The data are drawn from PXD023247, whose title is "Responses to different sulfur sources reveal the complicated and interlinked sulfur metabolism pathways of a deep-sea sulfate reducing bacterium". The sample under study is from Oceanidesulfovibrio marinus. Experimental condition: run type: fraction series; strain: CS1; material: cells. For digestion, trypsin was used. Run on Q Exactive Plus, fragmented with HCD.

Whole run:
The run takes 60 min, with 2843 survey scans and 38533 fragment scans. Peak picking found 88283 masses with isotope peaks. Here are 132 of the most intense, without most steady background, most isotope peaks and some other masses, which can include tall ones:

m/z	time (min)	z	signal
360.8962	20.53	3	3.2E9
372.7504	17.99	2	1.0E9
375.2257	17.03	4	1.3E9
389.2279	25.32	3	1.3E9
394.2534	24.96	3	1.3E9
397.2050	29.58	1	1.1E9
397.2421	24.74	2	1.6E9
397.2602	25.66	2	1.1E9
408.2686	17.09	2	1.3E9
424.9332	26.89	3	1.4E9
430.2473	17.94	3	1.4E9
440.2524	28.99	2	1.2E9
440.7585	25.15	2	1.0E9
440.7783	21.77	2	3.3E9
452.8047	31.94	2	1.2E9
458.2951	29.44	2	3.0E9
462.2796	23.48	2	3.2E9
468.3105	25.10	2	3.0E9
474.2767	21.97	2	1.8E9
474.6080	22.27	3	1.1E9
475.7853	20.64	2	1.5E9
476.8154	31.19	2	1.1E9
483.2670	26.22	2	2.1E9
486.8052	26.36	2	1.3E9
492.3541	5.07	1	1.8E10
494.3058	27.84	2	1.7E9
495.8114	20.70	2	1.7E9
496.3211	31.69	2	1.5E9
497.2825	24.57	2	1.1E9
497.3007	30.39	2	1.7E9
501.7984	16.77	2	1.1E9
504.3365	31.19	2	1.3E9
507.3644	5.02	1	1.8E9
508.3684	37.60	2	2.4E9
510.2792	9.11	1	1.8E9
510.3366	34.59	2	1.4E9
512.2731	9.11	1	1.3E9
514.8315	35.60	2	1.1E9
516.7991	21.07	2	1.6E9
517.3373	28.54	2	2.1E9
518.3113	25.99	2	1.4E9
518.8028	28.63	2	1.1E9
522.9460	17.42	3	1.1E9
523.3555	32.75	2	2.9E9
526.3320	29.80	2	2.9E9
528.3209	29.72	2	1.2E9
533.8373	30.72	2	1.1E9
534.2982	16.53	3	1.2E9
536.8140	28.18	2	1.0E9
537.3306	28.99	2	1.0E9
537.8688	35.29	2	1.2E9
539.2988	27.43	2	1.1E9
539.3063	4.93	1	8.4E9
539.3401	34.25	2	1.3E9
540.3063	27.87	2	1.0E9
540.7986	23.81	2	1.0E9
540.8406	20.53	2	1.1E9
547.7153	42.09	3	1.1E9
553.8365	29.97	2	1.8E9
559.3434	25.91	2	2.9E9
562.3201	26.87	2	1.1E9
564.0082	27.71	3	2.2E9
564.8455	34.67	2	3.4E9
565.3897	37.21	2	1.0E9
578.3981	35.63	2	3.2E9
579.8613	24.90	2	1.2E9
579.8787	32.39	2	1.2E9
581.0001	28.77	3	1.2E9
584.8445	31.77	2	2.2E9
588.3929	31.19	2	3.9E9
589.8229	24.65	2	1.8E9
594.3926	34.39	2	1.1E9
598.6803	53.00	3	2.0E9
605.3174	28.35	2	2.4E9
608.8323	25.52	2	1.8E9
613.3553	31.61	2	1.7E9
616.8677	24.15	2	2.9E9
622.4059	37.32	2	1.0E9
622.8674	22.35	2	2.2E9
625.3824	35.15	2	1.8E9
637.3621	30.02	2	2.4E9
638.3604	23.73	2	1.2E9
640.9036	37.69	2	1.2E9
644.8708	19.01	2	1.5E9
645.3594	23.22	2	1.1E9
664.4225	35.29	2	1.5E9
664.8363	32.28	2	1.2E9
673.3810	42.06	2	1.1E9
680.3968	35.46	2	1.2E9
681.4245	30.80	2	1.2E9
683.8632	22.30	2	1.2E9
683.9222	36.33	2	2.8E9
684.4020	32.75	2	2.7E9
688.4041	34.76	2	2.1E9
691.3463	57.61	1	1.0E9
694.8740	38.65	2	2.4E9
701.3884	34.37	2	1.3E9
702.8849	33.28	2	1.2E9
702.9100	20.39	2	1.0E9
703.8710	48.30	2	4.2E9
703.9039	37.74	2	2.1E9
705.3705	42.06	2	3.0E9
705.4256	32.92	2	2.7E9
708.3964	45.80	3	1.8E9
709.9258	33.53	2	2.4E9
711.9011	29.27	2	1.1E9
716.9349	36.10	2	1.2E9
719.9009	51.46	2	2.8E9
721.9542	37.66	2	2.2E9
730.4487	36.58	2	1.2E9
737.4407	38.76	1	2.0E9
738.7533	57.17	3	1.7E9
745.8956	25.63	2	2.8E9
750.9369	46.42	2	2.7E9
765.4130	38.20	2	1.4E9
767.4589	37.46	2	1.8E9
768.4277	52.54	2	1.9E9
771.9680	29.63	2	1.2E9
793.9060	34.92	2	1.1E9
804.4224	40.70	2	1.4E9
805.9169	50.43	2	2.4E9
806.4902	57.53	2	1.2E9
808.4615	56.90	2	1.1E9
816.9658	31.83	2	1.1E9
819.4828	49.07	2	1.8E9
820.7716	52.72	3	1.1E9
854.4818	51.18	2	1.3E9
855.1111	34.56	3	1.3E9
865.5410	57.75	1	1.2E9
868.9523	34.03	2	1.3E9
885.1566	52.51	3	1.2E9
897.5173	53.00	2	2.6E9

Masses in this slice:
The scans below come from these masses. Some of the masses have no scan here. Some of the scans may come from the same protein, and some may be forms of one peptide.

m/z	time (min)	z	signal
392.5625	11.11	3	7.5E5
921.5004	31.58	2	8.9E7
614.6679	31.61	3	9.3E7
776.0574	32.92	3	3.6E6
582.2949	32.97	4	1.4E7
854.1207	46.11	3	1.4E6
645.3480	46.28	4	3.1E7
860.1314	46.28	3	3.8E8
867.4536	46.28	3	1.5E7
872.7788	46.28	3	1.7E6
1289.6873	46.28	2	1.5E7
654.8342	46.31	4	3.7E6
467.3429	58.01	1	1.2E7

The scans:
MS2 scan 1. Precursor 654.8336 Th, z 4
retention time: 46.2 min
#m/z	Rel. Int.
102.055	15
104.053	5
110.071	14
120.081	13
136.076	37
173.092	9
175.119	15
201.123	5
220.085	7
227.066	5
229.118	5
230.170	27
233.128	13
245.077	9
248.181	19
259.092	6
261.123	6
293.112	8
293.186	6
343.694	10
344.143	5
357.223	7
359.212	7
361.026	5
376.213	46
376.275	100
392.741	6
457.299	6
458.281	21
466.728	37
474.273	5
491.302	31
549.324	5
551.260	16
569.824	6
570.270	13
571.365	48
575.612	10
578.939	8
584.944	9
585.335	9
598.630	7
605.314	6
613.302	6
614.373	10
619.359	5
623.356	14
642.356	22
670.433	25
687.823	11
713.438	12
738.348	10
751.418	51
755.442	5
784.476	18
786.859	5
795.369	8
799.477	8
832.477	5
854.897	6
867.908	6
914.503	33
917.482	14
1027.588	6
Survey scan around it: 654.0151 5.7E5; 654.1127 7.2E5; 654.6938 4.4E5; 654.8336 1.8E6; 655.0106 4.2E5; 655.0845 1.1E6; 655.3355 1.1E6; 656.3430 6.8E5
Fragment assignments: 102.055 -> E immonium | 136.076 -> Y immonium | 201.123 -> internal VE-28 | 227.066 -> internal ED-18 | 229.118 -> internal VE | 230.170 -> intact tag | 233.128 -> internal PY-28 | 245.077 -> internal ED | 261.123 -> internal PY | 344.143 -> internal VED | 359.212 -> b1 | 376.213 -> y4^2 | 376.275 -> y1 | 458.281 -> b2 | 474.273 -> y2-17 | 491.302 -> y2 | 571.365 -> b3 | 670.433 -> b4 | 687.823 -> y10^2 | 738.348 -> y11^2 | 751.418 -> y4 | 786.859 -> y12-17^2 | 795.369 -> y12^2 | 799.477 -> b5 | 914.503 -> b6 | 1027.588 -> b7
Candidate peptides:
1. [TMT6plex]-EVLVEDLNTGAQDTLPYDK[TMT6plex] and a calcium ion in place of two protons (+37.947 Da), position not fixed by the fragments: 0.90
Protein: Pyridine nucleotide-disulfide oxidoreductase (E8L03_12370, A0ABX6NGD9)

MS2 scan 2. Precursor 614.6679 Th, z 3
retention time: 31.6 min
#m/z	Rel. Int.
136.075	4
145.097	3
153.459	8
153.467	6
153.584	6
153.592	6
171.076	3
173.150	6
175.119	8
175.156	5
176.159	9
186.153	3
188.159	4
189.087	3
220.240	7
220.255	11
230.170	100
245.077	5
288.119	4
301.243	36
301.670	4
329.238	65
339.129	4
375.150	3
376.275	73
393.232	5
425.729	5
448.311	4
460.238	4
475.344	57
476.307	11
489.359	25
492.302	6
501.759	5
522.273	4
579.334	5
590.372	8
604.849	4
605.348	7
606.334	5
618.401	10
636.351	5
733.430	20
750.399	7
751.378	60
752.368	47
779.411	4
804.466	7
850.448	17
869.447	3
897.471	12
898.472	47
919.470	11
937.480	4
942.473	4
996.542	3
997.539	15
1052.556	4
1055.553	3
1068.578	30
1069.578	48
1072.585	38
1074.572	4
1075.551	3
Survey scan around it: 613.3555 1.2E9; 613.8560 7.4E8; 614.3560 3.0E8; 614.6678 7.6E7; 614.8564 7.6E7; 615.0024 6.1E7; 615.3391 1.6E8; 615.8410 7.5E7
Fragment assignments: 136.075 -> Y immonium | 230.170 -> intact tag | 288.119 -> internal TAD | 375.150 -> internal STAD | 376.275 -> y1 | 393.232 -> b1 | 489.359 -> y2 | 492.302 -> b2 | 579.334 -> b3 | 618.401 -> y3 | 636.351 -> b4 | 733.430 -> y4 | 751.378 -> b5 | 804.466 -> y5 | 850.448 -> b6 | 919.470 -> b7-18 | 937.480 -> b7
Candidate peptides:
1. [TMT6plex]-YVSGDVSTADELK[TMT6plex]: 0.99
Protein: Pyridine nucleotide-disulfide oxidoreductase (E8L03_12370, A0ABX6NGD9)

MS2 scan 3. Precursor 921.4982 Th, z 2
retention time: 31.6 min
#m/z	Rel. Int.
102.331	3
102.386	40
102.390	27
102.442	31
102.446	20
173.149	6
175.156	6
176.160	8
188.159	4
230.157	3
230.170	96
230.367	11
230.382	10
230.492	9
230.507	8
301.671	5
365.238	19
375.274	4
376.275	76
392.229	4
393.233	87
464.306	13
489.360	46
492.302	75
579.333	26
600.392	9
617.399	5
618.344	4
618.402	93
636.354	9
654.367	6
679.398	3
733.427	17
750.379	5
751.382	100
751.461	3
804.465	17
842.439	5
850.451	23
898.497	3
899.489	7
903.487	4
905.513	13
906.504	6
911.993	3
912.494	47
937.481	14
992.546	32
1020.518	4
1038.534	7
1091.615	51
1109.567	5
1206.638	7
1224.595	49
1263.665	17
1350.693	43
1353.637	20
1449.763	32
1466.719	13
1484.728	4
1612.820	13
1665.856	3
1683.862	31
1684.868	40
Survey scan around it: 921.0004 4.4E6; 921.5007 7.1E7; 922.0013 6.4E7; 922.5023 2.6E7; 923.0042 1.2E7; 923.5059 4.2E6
Same neutral mass as scan 2, at another charge and at about the same time. The peaks in common include that scan's b5, b6, b7, y1, y2, y3, y4 and y5.
Fragment assignments: 230.170 -> intact tag | 365.238 -> a1 | 376.275 -> y1 | 393.233 -> b1 | 464.306 -> a2 | 489.360 -> y2 | 492.302 -> b2 | 579.333 -> b3 | 600.392 -> y3-18 | 618.344 -> b4-18 | 618.402 -> y3 | 636.354 -> b4 | 733.427 -> y4 | 751.382 -> b5 | 804.465 -> y5 | 850.451 -> b6 | 905.513 -> y6 | 912.494 -> prec-18^2 | 937.481 -> b7 | 992.546 -> y7 | 1020.518 -> b8-18 | 1038.534 -> b8 | 1091.615 -> y8 | 1109.567 -> b9 | 1206.638 -> y9 | 1224.595 -> b10 | 1263.665 -> y10 | 1350.693 -> y11 | 1353.637 -> b11 | 1449.763 -> y12 | 1466.719 -> b12
Candidate peptides:
1. [TMT6plex]-YVSGDVSTADELK[TMT6plex]: 0.99
Protein: Pyridine nucleotide-disulfide oxidoreductase (E8L03_12370, A0ABX6NGD9)

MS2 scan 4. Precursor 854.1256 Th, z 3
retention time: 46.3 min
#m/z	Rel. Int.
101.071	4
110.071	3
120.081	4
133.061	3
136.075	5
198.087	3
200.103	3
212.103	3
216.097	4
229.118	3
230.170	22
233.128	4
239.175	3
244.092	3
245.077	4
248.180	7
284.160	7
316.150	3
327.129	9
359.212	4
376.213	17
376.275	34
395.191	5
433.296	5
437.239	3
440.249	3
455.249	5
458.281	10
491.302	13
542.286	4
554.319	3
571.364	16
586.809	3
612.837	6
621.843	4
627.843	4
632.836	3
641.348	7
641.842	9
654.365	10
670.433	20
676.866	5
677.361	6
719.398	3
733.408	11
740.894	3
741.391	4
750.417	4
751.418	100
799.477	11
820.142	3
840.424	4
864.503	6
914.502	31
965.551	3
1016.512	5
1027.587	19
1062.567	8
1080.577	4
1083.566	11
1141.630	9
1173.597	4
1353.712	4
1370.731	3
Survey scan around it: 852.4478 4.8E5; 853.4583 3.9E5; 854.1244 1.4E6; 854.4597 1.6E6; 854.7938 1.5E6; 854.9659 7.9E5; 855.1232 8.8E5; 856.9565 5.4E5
Relative to scan 1, the neutral mass is about 55.95 Da lighter. Recurring here: that scan's b4, b5, b6, b7, y1, y2, y4 and y4^2.
Fragment assignments: 101.071 -> Q immonium | 136.075 -> Y immonium | 198.087 -> internal NT[Dehydrated] | 200.103 -> internal AQ | 212.103 -> internal T[Dehydrated]GA | 216.097 -> internal QD-28 | 229.118 -> internal VE | 230.170 -> intact tag | 244.092 -> internal QD | 245.077 -> internal ED | 359.212 -> b1 | 376.213 -> y4^2 | 376.275 -> y1 | 458.281 -> b2 | 491.302 -> y2 | 571.364 -> b3 | 654.365 -> y3 | 670.433 -> b4 | 733.408 -> y4-18 | 751.418 -> y4 | 799.477 -> b5 | 864.503 -> y5 | 914.502 -> b6 | 965.551 -> y6 | 1027.587 -> b7 | 1062.567 -> y7-18 | 1080.577 -> y7 | 1141.630 -> b8
Candidate peptides:
1. [TMT6plex]-EVLVEDLNT[Dehydrated]GAQDTLPYDK[TMT6plex]: 0.85
2. none of these: 0.15
Protein: Pyridine nucleotide-disulfide oxidoreductase (E8L03_12370, A0ABX6NGD9)

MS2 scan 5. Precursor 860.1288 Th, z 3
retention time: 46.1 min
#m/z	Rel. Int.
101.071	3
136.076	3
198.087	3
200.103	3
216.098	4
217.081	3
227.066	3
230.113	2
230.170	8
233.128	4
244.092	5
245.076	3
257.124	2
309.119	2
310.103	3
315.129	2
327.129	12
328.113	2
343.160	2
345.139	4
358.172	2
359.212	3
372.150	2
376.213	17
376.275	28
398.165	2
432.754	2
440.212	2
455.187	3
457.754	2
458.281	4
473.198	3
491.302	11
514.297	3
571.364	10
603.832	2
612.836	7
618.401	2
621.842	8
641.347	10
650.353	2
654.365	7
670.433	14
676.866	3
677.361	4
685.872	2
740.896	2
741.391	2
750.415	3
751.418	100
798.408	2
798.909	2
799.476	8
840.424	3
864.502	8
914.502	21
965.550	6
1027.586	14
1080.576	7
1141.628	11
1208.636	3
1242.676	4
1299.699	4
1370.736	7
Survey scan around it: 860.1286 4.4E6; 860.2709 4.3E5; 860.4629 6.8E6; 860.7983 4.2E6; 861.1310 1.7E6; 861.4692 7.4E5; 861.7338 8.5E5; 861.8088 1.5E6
Compared with scan 4, the neutral mass is about 18.01 Da heavier. Recurring here: that scan's y1, y2, y3, y4, y4^2, y5, y6 and y7.
Fragment assignments: 101.071 -> Q immonium | 136.076 -> Y immonium | 198.087 -> internal NT-18 | 200.103 -> internal AQ | 216.098 -> internal NT | 217.081 -> internal DT | 227.066 -> internal ED-18 | 230.113 -> internal TGA | 230.170 -> intact tag | 244.092 -> internal QD | 245.076 -> internal ED | 257.124 -> internal GAQ | 315.129 -> internal AQD | 327.129 -> internal QDT-18 | 343.160 -> internal DLN | 345.139 -> internal QDT | 358.172 -> internal TGAQ | 359.212 -> b1 | 372.150 -> internal GAQD | 376.213 -> y4^2 | 376.275 -> y1 | 432.754 -> y5^2 | 458.281 -> b2 | 491.302 -> y2 | 571.364 -> b3 | 654.365 -> y3 | 670.433 -> b4 | 751.418 -> y4 | 799.476 -> b5 | 864.502 -> y5 | 914.502 -> b6 | 965.550 -> y6 | 1027.586 -> b7 | 1080.576 -> y7 | 1141.628 -> b8 | 1208.636 -> y8 | 1242.676 -> b9 | 1299.699 -> b10 | 1370.736 -> b11
Candidate peptides:
1. [TMT6plex]-EVLVEDLNTGAQDTLPYDK[TMT6plex]: 0.99
Protein: Pyridine nucleotide-disulfide oxidoreductase (E8L03_12370, A0ABX6NGD9)

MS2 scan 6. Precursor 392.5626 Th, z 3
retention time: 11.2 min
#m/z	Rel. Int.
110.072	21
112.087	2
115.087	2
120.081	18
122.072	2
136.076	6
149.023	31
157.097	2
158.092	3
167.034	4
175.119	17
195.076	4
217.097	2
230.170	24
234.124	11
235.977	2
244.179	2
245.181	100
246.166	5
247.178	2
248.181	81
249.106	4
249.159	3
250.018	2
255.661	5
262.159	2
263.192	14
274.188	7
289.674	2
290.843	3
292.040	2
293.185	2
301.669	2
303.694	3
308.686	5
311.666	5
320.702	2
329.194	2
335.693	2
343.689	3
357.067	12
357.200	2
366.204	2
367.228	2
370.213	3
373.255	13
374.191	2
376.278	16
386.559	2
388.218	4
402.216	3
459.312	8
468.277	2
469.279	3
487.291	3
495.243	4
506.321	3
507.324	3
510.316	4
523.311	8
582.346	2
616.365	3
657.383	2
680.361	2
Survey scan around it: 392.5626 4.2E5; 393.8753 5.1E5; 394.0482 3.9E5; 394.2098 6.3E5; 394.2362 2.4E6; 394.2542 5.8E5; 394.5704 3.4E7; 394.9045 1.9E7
Fragment assignments: 110.072 -> H immonium | 112.087 -> R-17 immonium | 120.081 -> F immonium | 158.092 -> y1-17 | 175.119 -> y1 | 230.170 -> intact tag | 255.661 -> y4^2 | 274.188 -> y2 | 329.194 -> y5^2 | 373.255 -> y3 | 386.559 -> prec-18^3 | 402.216 -> b5^2 | 510.316 -> y4 | 657.383 -> y5
Candidate peptides:
1. [TMT6plex]-TTSFHVVR: 0.98
Protein: Pyridine nucleotide-disulfide oxidoreductase (E8L03_12370, A0ABX6NGD9)

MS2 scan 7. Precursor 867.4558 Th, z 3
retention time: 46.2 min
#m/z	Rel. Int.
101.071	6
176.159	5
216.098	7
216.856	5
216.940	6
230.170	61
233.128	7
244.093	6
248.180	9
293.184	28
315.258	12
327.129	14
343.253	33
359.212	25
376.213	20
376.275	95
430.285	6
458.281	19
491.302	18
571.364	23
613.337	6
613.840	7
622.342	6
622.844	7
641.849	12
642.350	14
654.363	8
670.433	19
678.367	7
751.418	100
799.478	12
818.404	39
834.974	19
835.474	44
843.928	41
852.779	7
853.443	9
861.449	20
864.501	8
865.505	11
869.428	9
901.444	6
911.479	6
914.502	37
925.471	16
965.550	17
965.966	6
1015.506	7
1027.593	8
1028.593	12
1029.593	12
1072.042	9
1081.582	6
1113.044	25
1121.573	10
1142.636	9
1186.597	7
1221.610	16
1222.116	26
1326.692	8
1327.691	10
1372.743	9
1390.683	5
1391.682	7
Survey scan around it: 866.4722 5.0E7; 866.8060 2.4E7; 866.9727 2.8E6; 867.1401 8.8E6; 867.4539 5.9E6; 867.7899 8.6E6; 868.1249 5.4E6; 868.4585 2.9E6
Relative to scan 5, the neutral mass is about 21.98 Da heavier. Shared peaks include that scan's b7, y1, y2, y3, y4, y4^2, y5 and y6.
Fragment assignments: 101.071 -> Q immonium | 216.098 -> internal NT | 230.170 -> intact tag | 359.212 -> b1 | 376.213 -> y4^2 | 376.275 -> y1 | 430.285 -> a2 | 458.281 -> b2 | 491.302 -> y2 | 571.364 -> b3 | 654.363 -> y3 | 670.433 -> b4 | 751.418 -> y4 | 799.478 -> b5 | 843.928 -> y13^2 | 861.449 -> prec-18^3 | 864.501 -> y5 | 901.444 -> y14^2 | 914.502 -> b6 | 965.550 -> y6 | 965.966 -> y15^2 | 1015.506 -> y16^2 | 1027.593 -> b7 | 1072.042 -> y17^2 | 1121.573 -> y18^2
Candidate peptides:
1. [TMT6plex]-EVLVEDLNTGAQDTLPYDK[TMT6plex] + a sodium ion in place of a proton (+21.982 Da) (site open): 0.90
Protein: Pyridine nucleotide-disulfide oxidoreductase (E8L03_12370, A0ABX6NGD9)

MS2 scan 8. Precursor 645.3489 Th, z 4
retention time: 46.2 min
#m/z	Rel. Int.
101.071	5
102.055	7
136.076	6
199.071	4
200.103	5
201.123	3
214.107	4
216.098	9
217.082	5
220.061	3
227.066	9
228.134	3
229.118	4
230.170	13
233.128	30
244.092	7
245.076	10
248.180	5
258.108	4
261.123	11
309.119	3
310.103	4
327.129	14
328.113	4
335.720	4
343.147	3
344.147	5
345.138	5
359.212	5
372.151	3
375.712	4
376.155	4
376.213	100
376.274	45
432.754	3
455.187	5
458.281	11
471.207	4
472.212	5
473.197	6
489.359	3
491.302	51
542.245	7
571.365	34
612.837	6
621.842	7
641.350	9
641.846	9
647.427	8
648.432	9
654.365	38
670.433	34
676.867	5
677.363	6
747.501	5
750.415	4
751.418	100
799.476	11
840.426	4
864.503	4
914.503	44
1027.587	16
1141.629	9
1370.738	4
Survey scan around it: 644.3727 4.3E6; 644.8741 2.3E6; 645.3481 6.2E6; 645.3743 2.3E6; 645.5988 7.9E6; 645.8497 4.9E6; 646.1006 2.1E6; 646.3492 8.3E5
Same neutral mass as scan 5, in a different charge state and at about the same time. Shared peaks include that scan's b11, y1, y2, y3, y4, y4^2, y5 and y5^2.
Fragment assignments: 101.071 -> Q immonium | 102.055 -> E immonium | 136.076 -> Y immonium | 199.071 -> internal DT-18 | 200.103 -> internal AQ | 201.123 -> internal VE-28 | 216.098 -> internal NT | 217.082 -> internal DT | 227.066 -> internal ED-18 | 228.134 -> internal LN | 229.118 -> internal VE | 230.170 -> intact tag | 233.128 -> internal PY-28 | 244.092 -> internal QD | 245.076 -> internal ED | 261.123 -> internal PY | 327.129 -> internal QDT-18 | 344.147 -> internal VED | 345.138 -> internal QDT | 359.212 -> b1 | 372.151 -> internal GAQD | 376.213 -> y4^2 | 376.274 -> y1 | 432.754 -> y5^2 | 458.281 -> b2 | 491.302 -> y2 | 571.365 -> b3 | 654.365 -> y3 | 670.433 -> b4 | 751.418 -> y4 | 799.476 -> b5 | 864.503 -> y5 | 914.503 -> b6 | 1027.587 -> b7 | 1141.629 -> b8 | 1370.738 -> b11
Candidate peptides:
1. [TMT6plex]-EVLVEDLNTGAQDTLPYDK[TMT6plex]: 0.99
Protein: Pyridine nucleotide-disulfide oxidoreductase (E8L03_12370, A0ABX6NGD9)

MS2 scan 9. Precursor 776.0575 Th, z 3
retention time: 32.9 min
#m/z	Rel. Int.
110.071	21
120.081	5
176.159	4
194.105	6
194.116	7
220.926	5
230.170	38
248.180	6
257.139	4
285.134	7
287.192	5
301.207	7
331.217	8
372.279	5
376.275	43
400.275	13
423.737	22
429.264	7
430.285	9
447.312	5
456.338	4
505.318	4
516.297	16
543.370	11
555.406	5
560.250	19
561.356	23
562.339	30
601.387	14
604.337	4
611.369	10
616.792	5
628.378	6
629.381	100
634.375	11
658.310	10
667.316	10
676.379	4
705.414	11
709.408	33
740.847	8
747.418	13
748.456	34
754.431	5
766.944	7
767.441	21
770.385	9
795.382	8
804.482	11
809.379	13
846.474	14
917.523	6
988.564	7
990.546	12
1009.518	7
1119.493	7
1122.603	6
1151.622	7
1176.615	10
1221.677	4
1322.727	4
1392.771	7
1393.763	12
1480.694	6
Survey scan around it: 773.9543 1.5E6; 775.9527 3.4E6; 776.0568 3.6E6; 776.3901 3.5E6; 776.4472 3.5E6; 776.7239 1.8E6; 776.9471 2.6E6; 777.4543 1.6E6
Fragment assignments: 110.071 -> H immonium | 120.081 -> F immonium | 230.170 -> intact tag | 376.275 -> y1 | 423.737 -> y5^2 | 505.318 -> y2 | 560.250 -> b7^2 | 562.339 -> y3 | 604.337 -> y8^2 | 616.792 -> b8^2 | 658.310 -> b9-18^2 | 667.316 -> b9^2 | 709.408 -> y4 | 740.847 -> b10^2 | 770.385 -> prec-17^3 | 809.379 -> b11^2 | 846.474 -> y5 | 1119.493 -> b7 | 1480.694 -> b10
Candidate peptides:
1. [TMT6plex]-RDMEENDITFHFGEK[TMT6plex]: 0.99
Protein: Pyridine nucleotide-disulfide oxidoreductase (E8L03_12370, A0ABX6NGD9)
Likely co-fragmented peptide: [TMT6plex]-TVLSTAMQDK[TMT6plex] [z=2] - 430.285 -> b2 | 543.370 -> b3 | 1009.518 -> y7 | 1122.603 -> y8 | 1176.615 -> b9 | 1221.677 -> y9

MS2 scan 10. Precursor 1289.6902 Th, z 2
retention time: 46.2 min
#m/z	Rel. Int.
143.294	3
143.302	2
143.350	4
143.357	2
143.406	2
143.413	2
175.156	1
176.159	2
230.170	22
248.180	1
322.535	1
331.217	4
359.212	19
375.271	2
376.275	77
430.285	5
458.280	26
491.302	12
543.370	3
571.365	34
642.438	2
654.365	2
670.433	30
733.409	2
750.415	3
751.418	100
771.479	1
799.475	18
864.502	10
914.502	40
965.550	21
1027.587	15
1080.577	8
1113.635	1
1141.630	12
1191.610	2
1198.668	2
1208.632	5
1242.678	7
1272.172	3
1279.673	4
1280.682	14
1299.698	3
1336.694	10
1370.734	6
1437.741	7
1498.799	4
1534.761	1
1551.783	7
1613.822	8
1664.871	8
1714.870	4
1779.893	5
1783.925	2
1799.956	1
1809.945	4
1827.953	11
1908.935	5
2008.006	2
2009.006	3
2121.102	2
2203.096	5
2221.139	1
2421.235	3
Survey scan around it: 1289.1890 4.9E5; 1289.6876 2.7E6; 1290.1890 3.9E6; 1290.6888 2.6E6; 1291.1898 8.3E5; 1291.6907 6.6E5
Same neutral mass as scan 8, at another charge and at about the same time. Recurring here: that scan's b7, b8, b11, y1, y2, y3, y4 and y5.
Fragment assignments: 230.170 -> intact tag | 331.217 -> a1 | 359.212 -> b1 | 376.275 -> y1 | 430.285 -> a2 | 458.280 -> b2 | 491.302 -> y2 | 543.370 -> a3 | 571.365 -> b3 | 642.438 -> a4 | 654.365 -> y3 | 670.433 -> b4 | 733.409 -> y4-18 | 751.418 -> y4 | 771.479 -> a5 | 799.475 -> b5 | 864.502 -> y5 | 914.502 -> b6 | 965.550 -> y6 | 1027.587 -> b7 | 1080.577 -> y7 | 1113.635 -> a8 | 1141.630 -> b8 | 1191.610 -> y8-17 | 1208.632 -> y8 | 1242.678 -> b9 | 1279.673 -> y9 | 1280.682 -> prec-18^2 | 1299.698 -> b10 | 1336.694 -> y10 | 1370.734 -> b11 | 1437.741 -> y11 | 1498.799 -> b12 | 1534.761 -> y12-17 | 1551.783 -> y12 | 1613.822 -> b13 | 1664.871 -> y13 | 1714.870 -> b14 | 1779.893 -> y14 | 1799.956 -> a15 | 1809.945 -> b15-18 | 1827.953 -> b15 | 1908.935 -> y15 | 2008.006 -> y16 | 2009.006 -> y16 M+1 | 2121.102 -> y17 | 2203.096 -> b18
Candidate peptides:
1. [TMT6plex]-EVLVEDLNTGAQDTLPYDK[TMT6plex]: 0.99
Protein: Pyridine nucleotide-disulfide oxidoreductase (E8L03_12370, A0ABX6NGD9)

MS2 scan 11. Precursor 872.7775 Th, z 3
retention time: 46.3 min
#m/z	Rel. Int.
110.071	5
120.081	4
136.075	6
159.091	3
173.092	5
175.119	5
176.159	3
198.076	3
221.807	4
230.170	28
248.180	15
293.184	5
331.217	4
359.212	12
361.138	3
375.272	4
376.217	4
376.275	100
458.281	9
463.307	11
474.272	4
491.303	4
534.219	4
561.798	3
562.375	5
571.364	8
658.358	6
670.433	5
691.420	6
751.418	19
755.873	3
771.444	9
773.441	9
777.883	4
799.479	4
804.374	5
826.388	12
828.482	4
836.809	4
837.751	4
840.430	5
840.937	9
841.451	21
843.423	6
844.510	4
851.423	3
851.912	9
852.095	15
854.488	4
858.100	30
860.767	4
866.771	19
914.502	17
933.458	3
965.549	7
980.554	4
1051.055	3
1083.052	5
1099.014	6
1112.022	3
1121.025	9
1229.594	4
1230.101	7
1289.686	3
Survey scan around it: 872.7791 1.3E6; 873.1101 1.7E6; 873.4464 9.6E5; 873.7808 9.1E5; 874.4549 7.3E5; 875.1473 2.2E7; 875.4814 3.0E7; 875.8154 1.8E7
Same neutral mass as scan 1, at another charge and at about the same time. Recurring here: scan 1's b2, b3, b4, b5, b6, y1, y2 and y4.
Fragment assignments: 136.075 -> Y immonium | 230.170 -> intact tag | 331.217 -> a1 | 359.212 -> b1 | 376.275 -> y1 | 458.281 -> b2 | 474.272 -> y2-17 | 491.303 -> y2 | 571.364 -> b3 | 670.433 -> b4 | 751.418 -> y4 | 799.479 -> b5 | 851.912 -> y13^2 | 866.771 -> prec-18^3 | 914.502 -> b6 | 965.549 -> y6
Candidate peptides:
1. [TMT6plex]-EVLVEDLNTGAQDTLPYDK[TMT6plex], carrying a calcium ion in place of two protons (+37.947 Da) at an undetermined site: 0.90
Protein: Pyridine nucleotide-disulfide oxidoreductase (E8L03_12370, A0ABX6NGD9)

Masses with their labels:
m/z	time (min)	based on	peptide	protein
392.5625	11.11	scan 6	[TMT6plex]-TTSFHVVR	Pyridine nucleotide-disulfide oxidoreductase (A0ABX6NGD9)
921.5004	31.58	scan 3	[TMT6plex]-YVSGDVSTADELK[TMT6plex]	Pyridine nucleotide-disulfide oxidoreductase (A0ABX6NGD9)
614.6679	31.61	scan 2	[TMT6plex]-YVSGDVSTADELK[TMT6plex]	Pyridine nucleotide-disulfide oxidoreductase (A0ABX6NGD9)
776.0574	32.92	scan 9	[TMT6plex]-RDMEENDITFHFGEK[TMT6plex]	Pyridine nucleotide-disulfide oxidoreductase (A0ABX6NGD9)
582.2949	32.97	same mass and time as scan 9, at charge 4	[TMT6plex]-RDMEENDITFHFGEK[TMT6plex]	Pyridine nucleotide-disulfide oxidoreductase (A0ABX6NGD9)
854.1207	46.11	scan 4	[TMT6plex]-EVLVEDLNT[Dehydrated]GAQDTLPYDK[TMT6plex]	Pyridine nucleotide-disulfide oxidoreductase (A0ABX6NGD9)
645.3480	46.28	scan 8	[TMT6plex]-EVLVEDLNTGAQDTLPYDK[TMT6plex]	Pyridine nucleotide-disulfide oxidoreductase (A0ABX6NGD9)
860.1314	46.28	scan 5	[TMT6plex]-EVLVEDLNTGAQDTLPYDK[TMT6plex]	Pyridine nucleotide-disulfide oxidoreductase (A0ABX6NGD9)
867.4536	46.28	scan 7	[TMT6plex]-EVLVEDLNTGAQDTLPYDK[TMT6plex] and a sodium ion in place of a proton (+21.982 Da), position not fixed by the fragments	Pyridine nucleotide-disulfide oxidoreductase (A0ABX6NGD9)
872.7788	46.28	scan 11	[TMT6plex]-EVLVEDLNTGAQDTLPYDK[TMT6plex] plus a calcium ion in place of two protons (+37.947 Da), site not determined	Pyridine nucleotide-disulfide oxidoreductase (A0ABX6NGD9)
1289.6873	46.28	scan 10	[TMT6plex]-EVLVEDLNTGAQDTLPYDK[TMT6plex]	Pyridine nucleotide-disulfide oxidoreductase (A0ABX6NGD9)
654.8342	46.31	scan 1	[TMT6plex]-EVLVEDLNTGAQDTLPYDK[TMT6plex] with a calcium ion in place of two protons (+37.947 Da) (unlocalised)	Pyridine nucleotide-disulfide oxidoreductase (A0ABX6NGD9)
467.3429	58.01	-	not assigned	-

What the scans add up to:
- Scans 1, 2, 3, 4, 5, 6, 7, 8, 9, 10 and 11: 4 peptides of Pyridine nucleotide-disulfide oxidoreductase (E8L03_12370, A0ABX6NGD9). These scans cover residues 49-69, 97-115 and 209-223 of its 570 residues.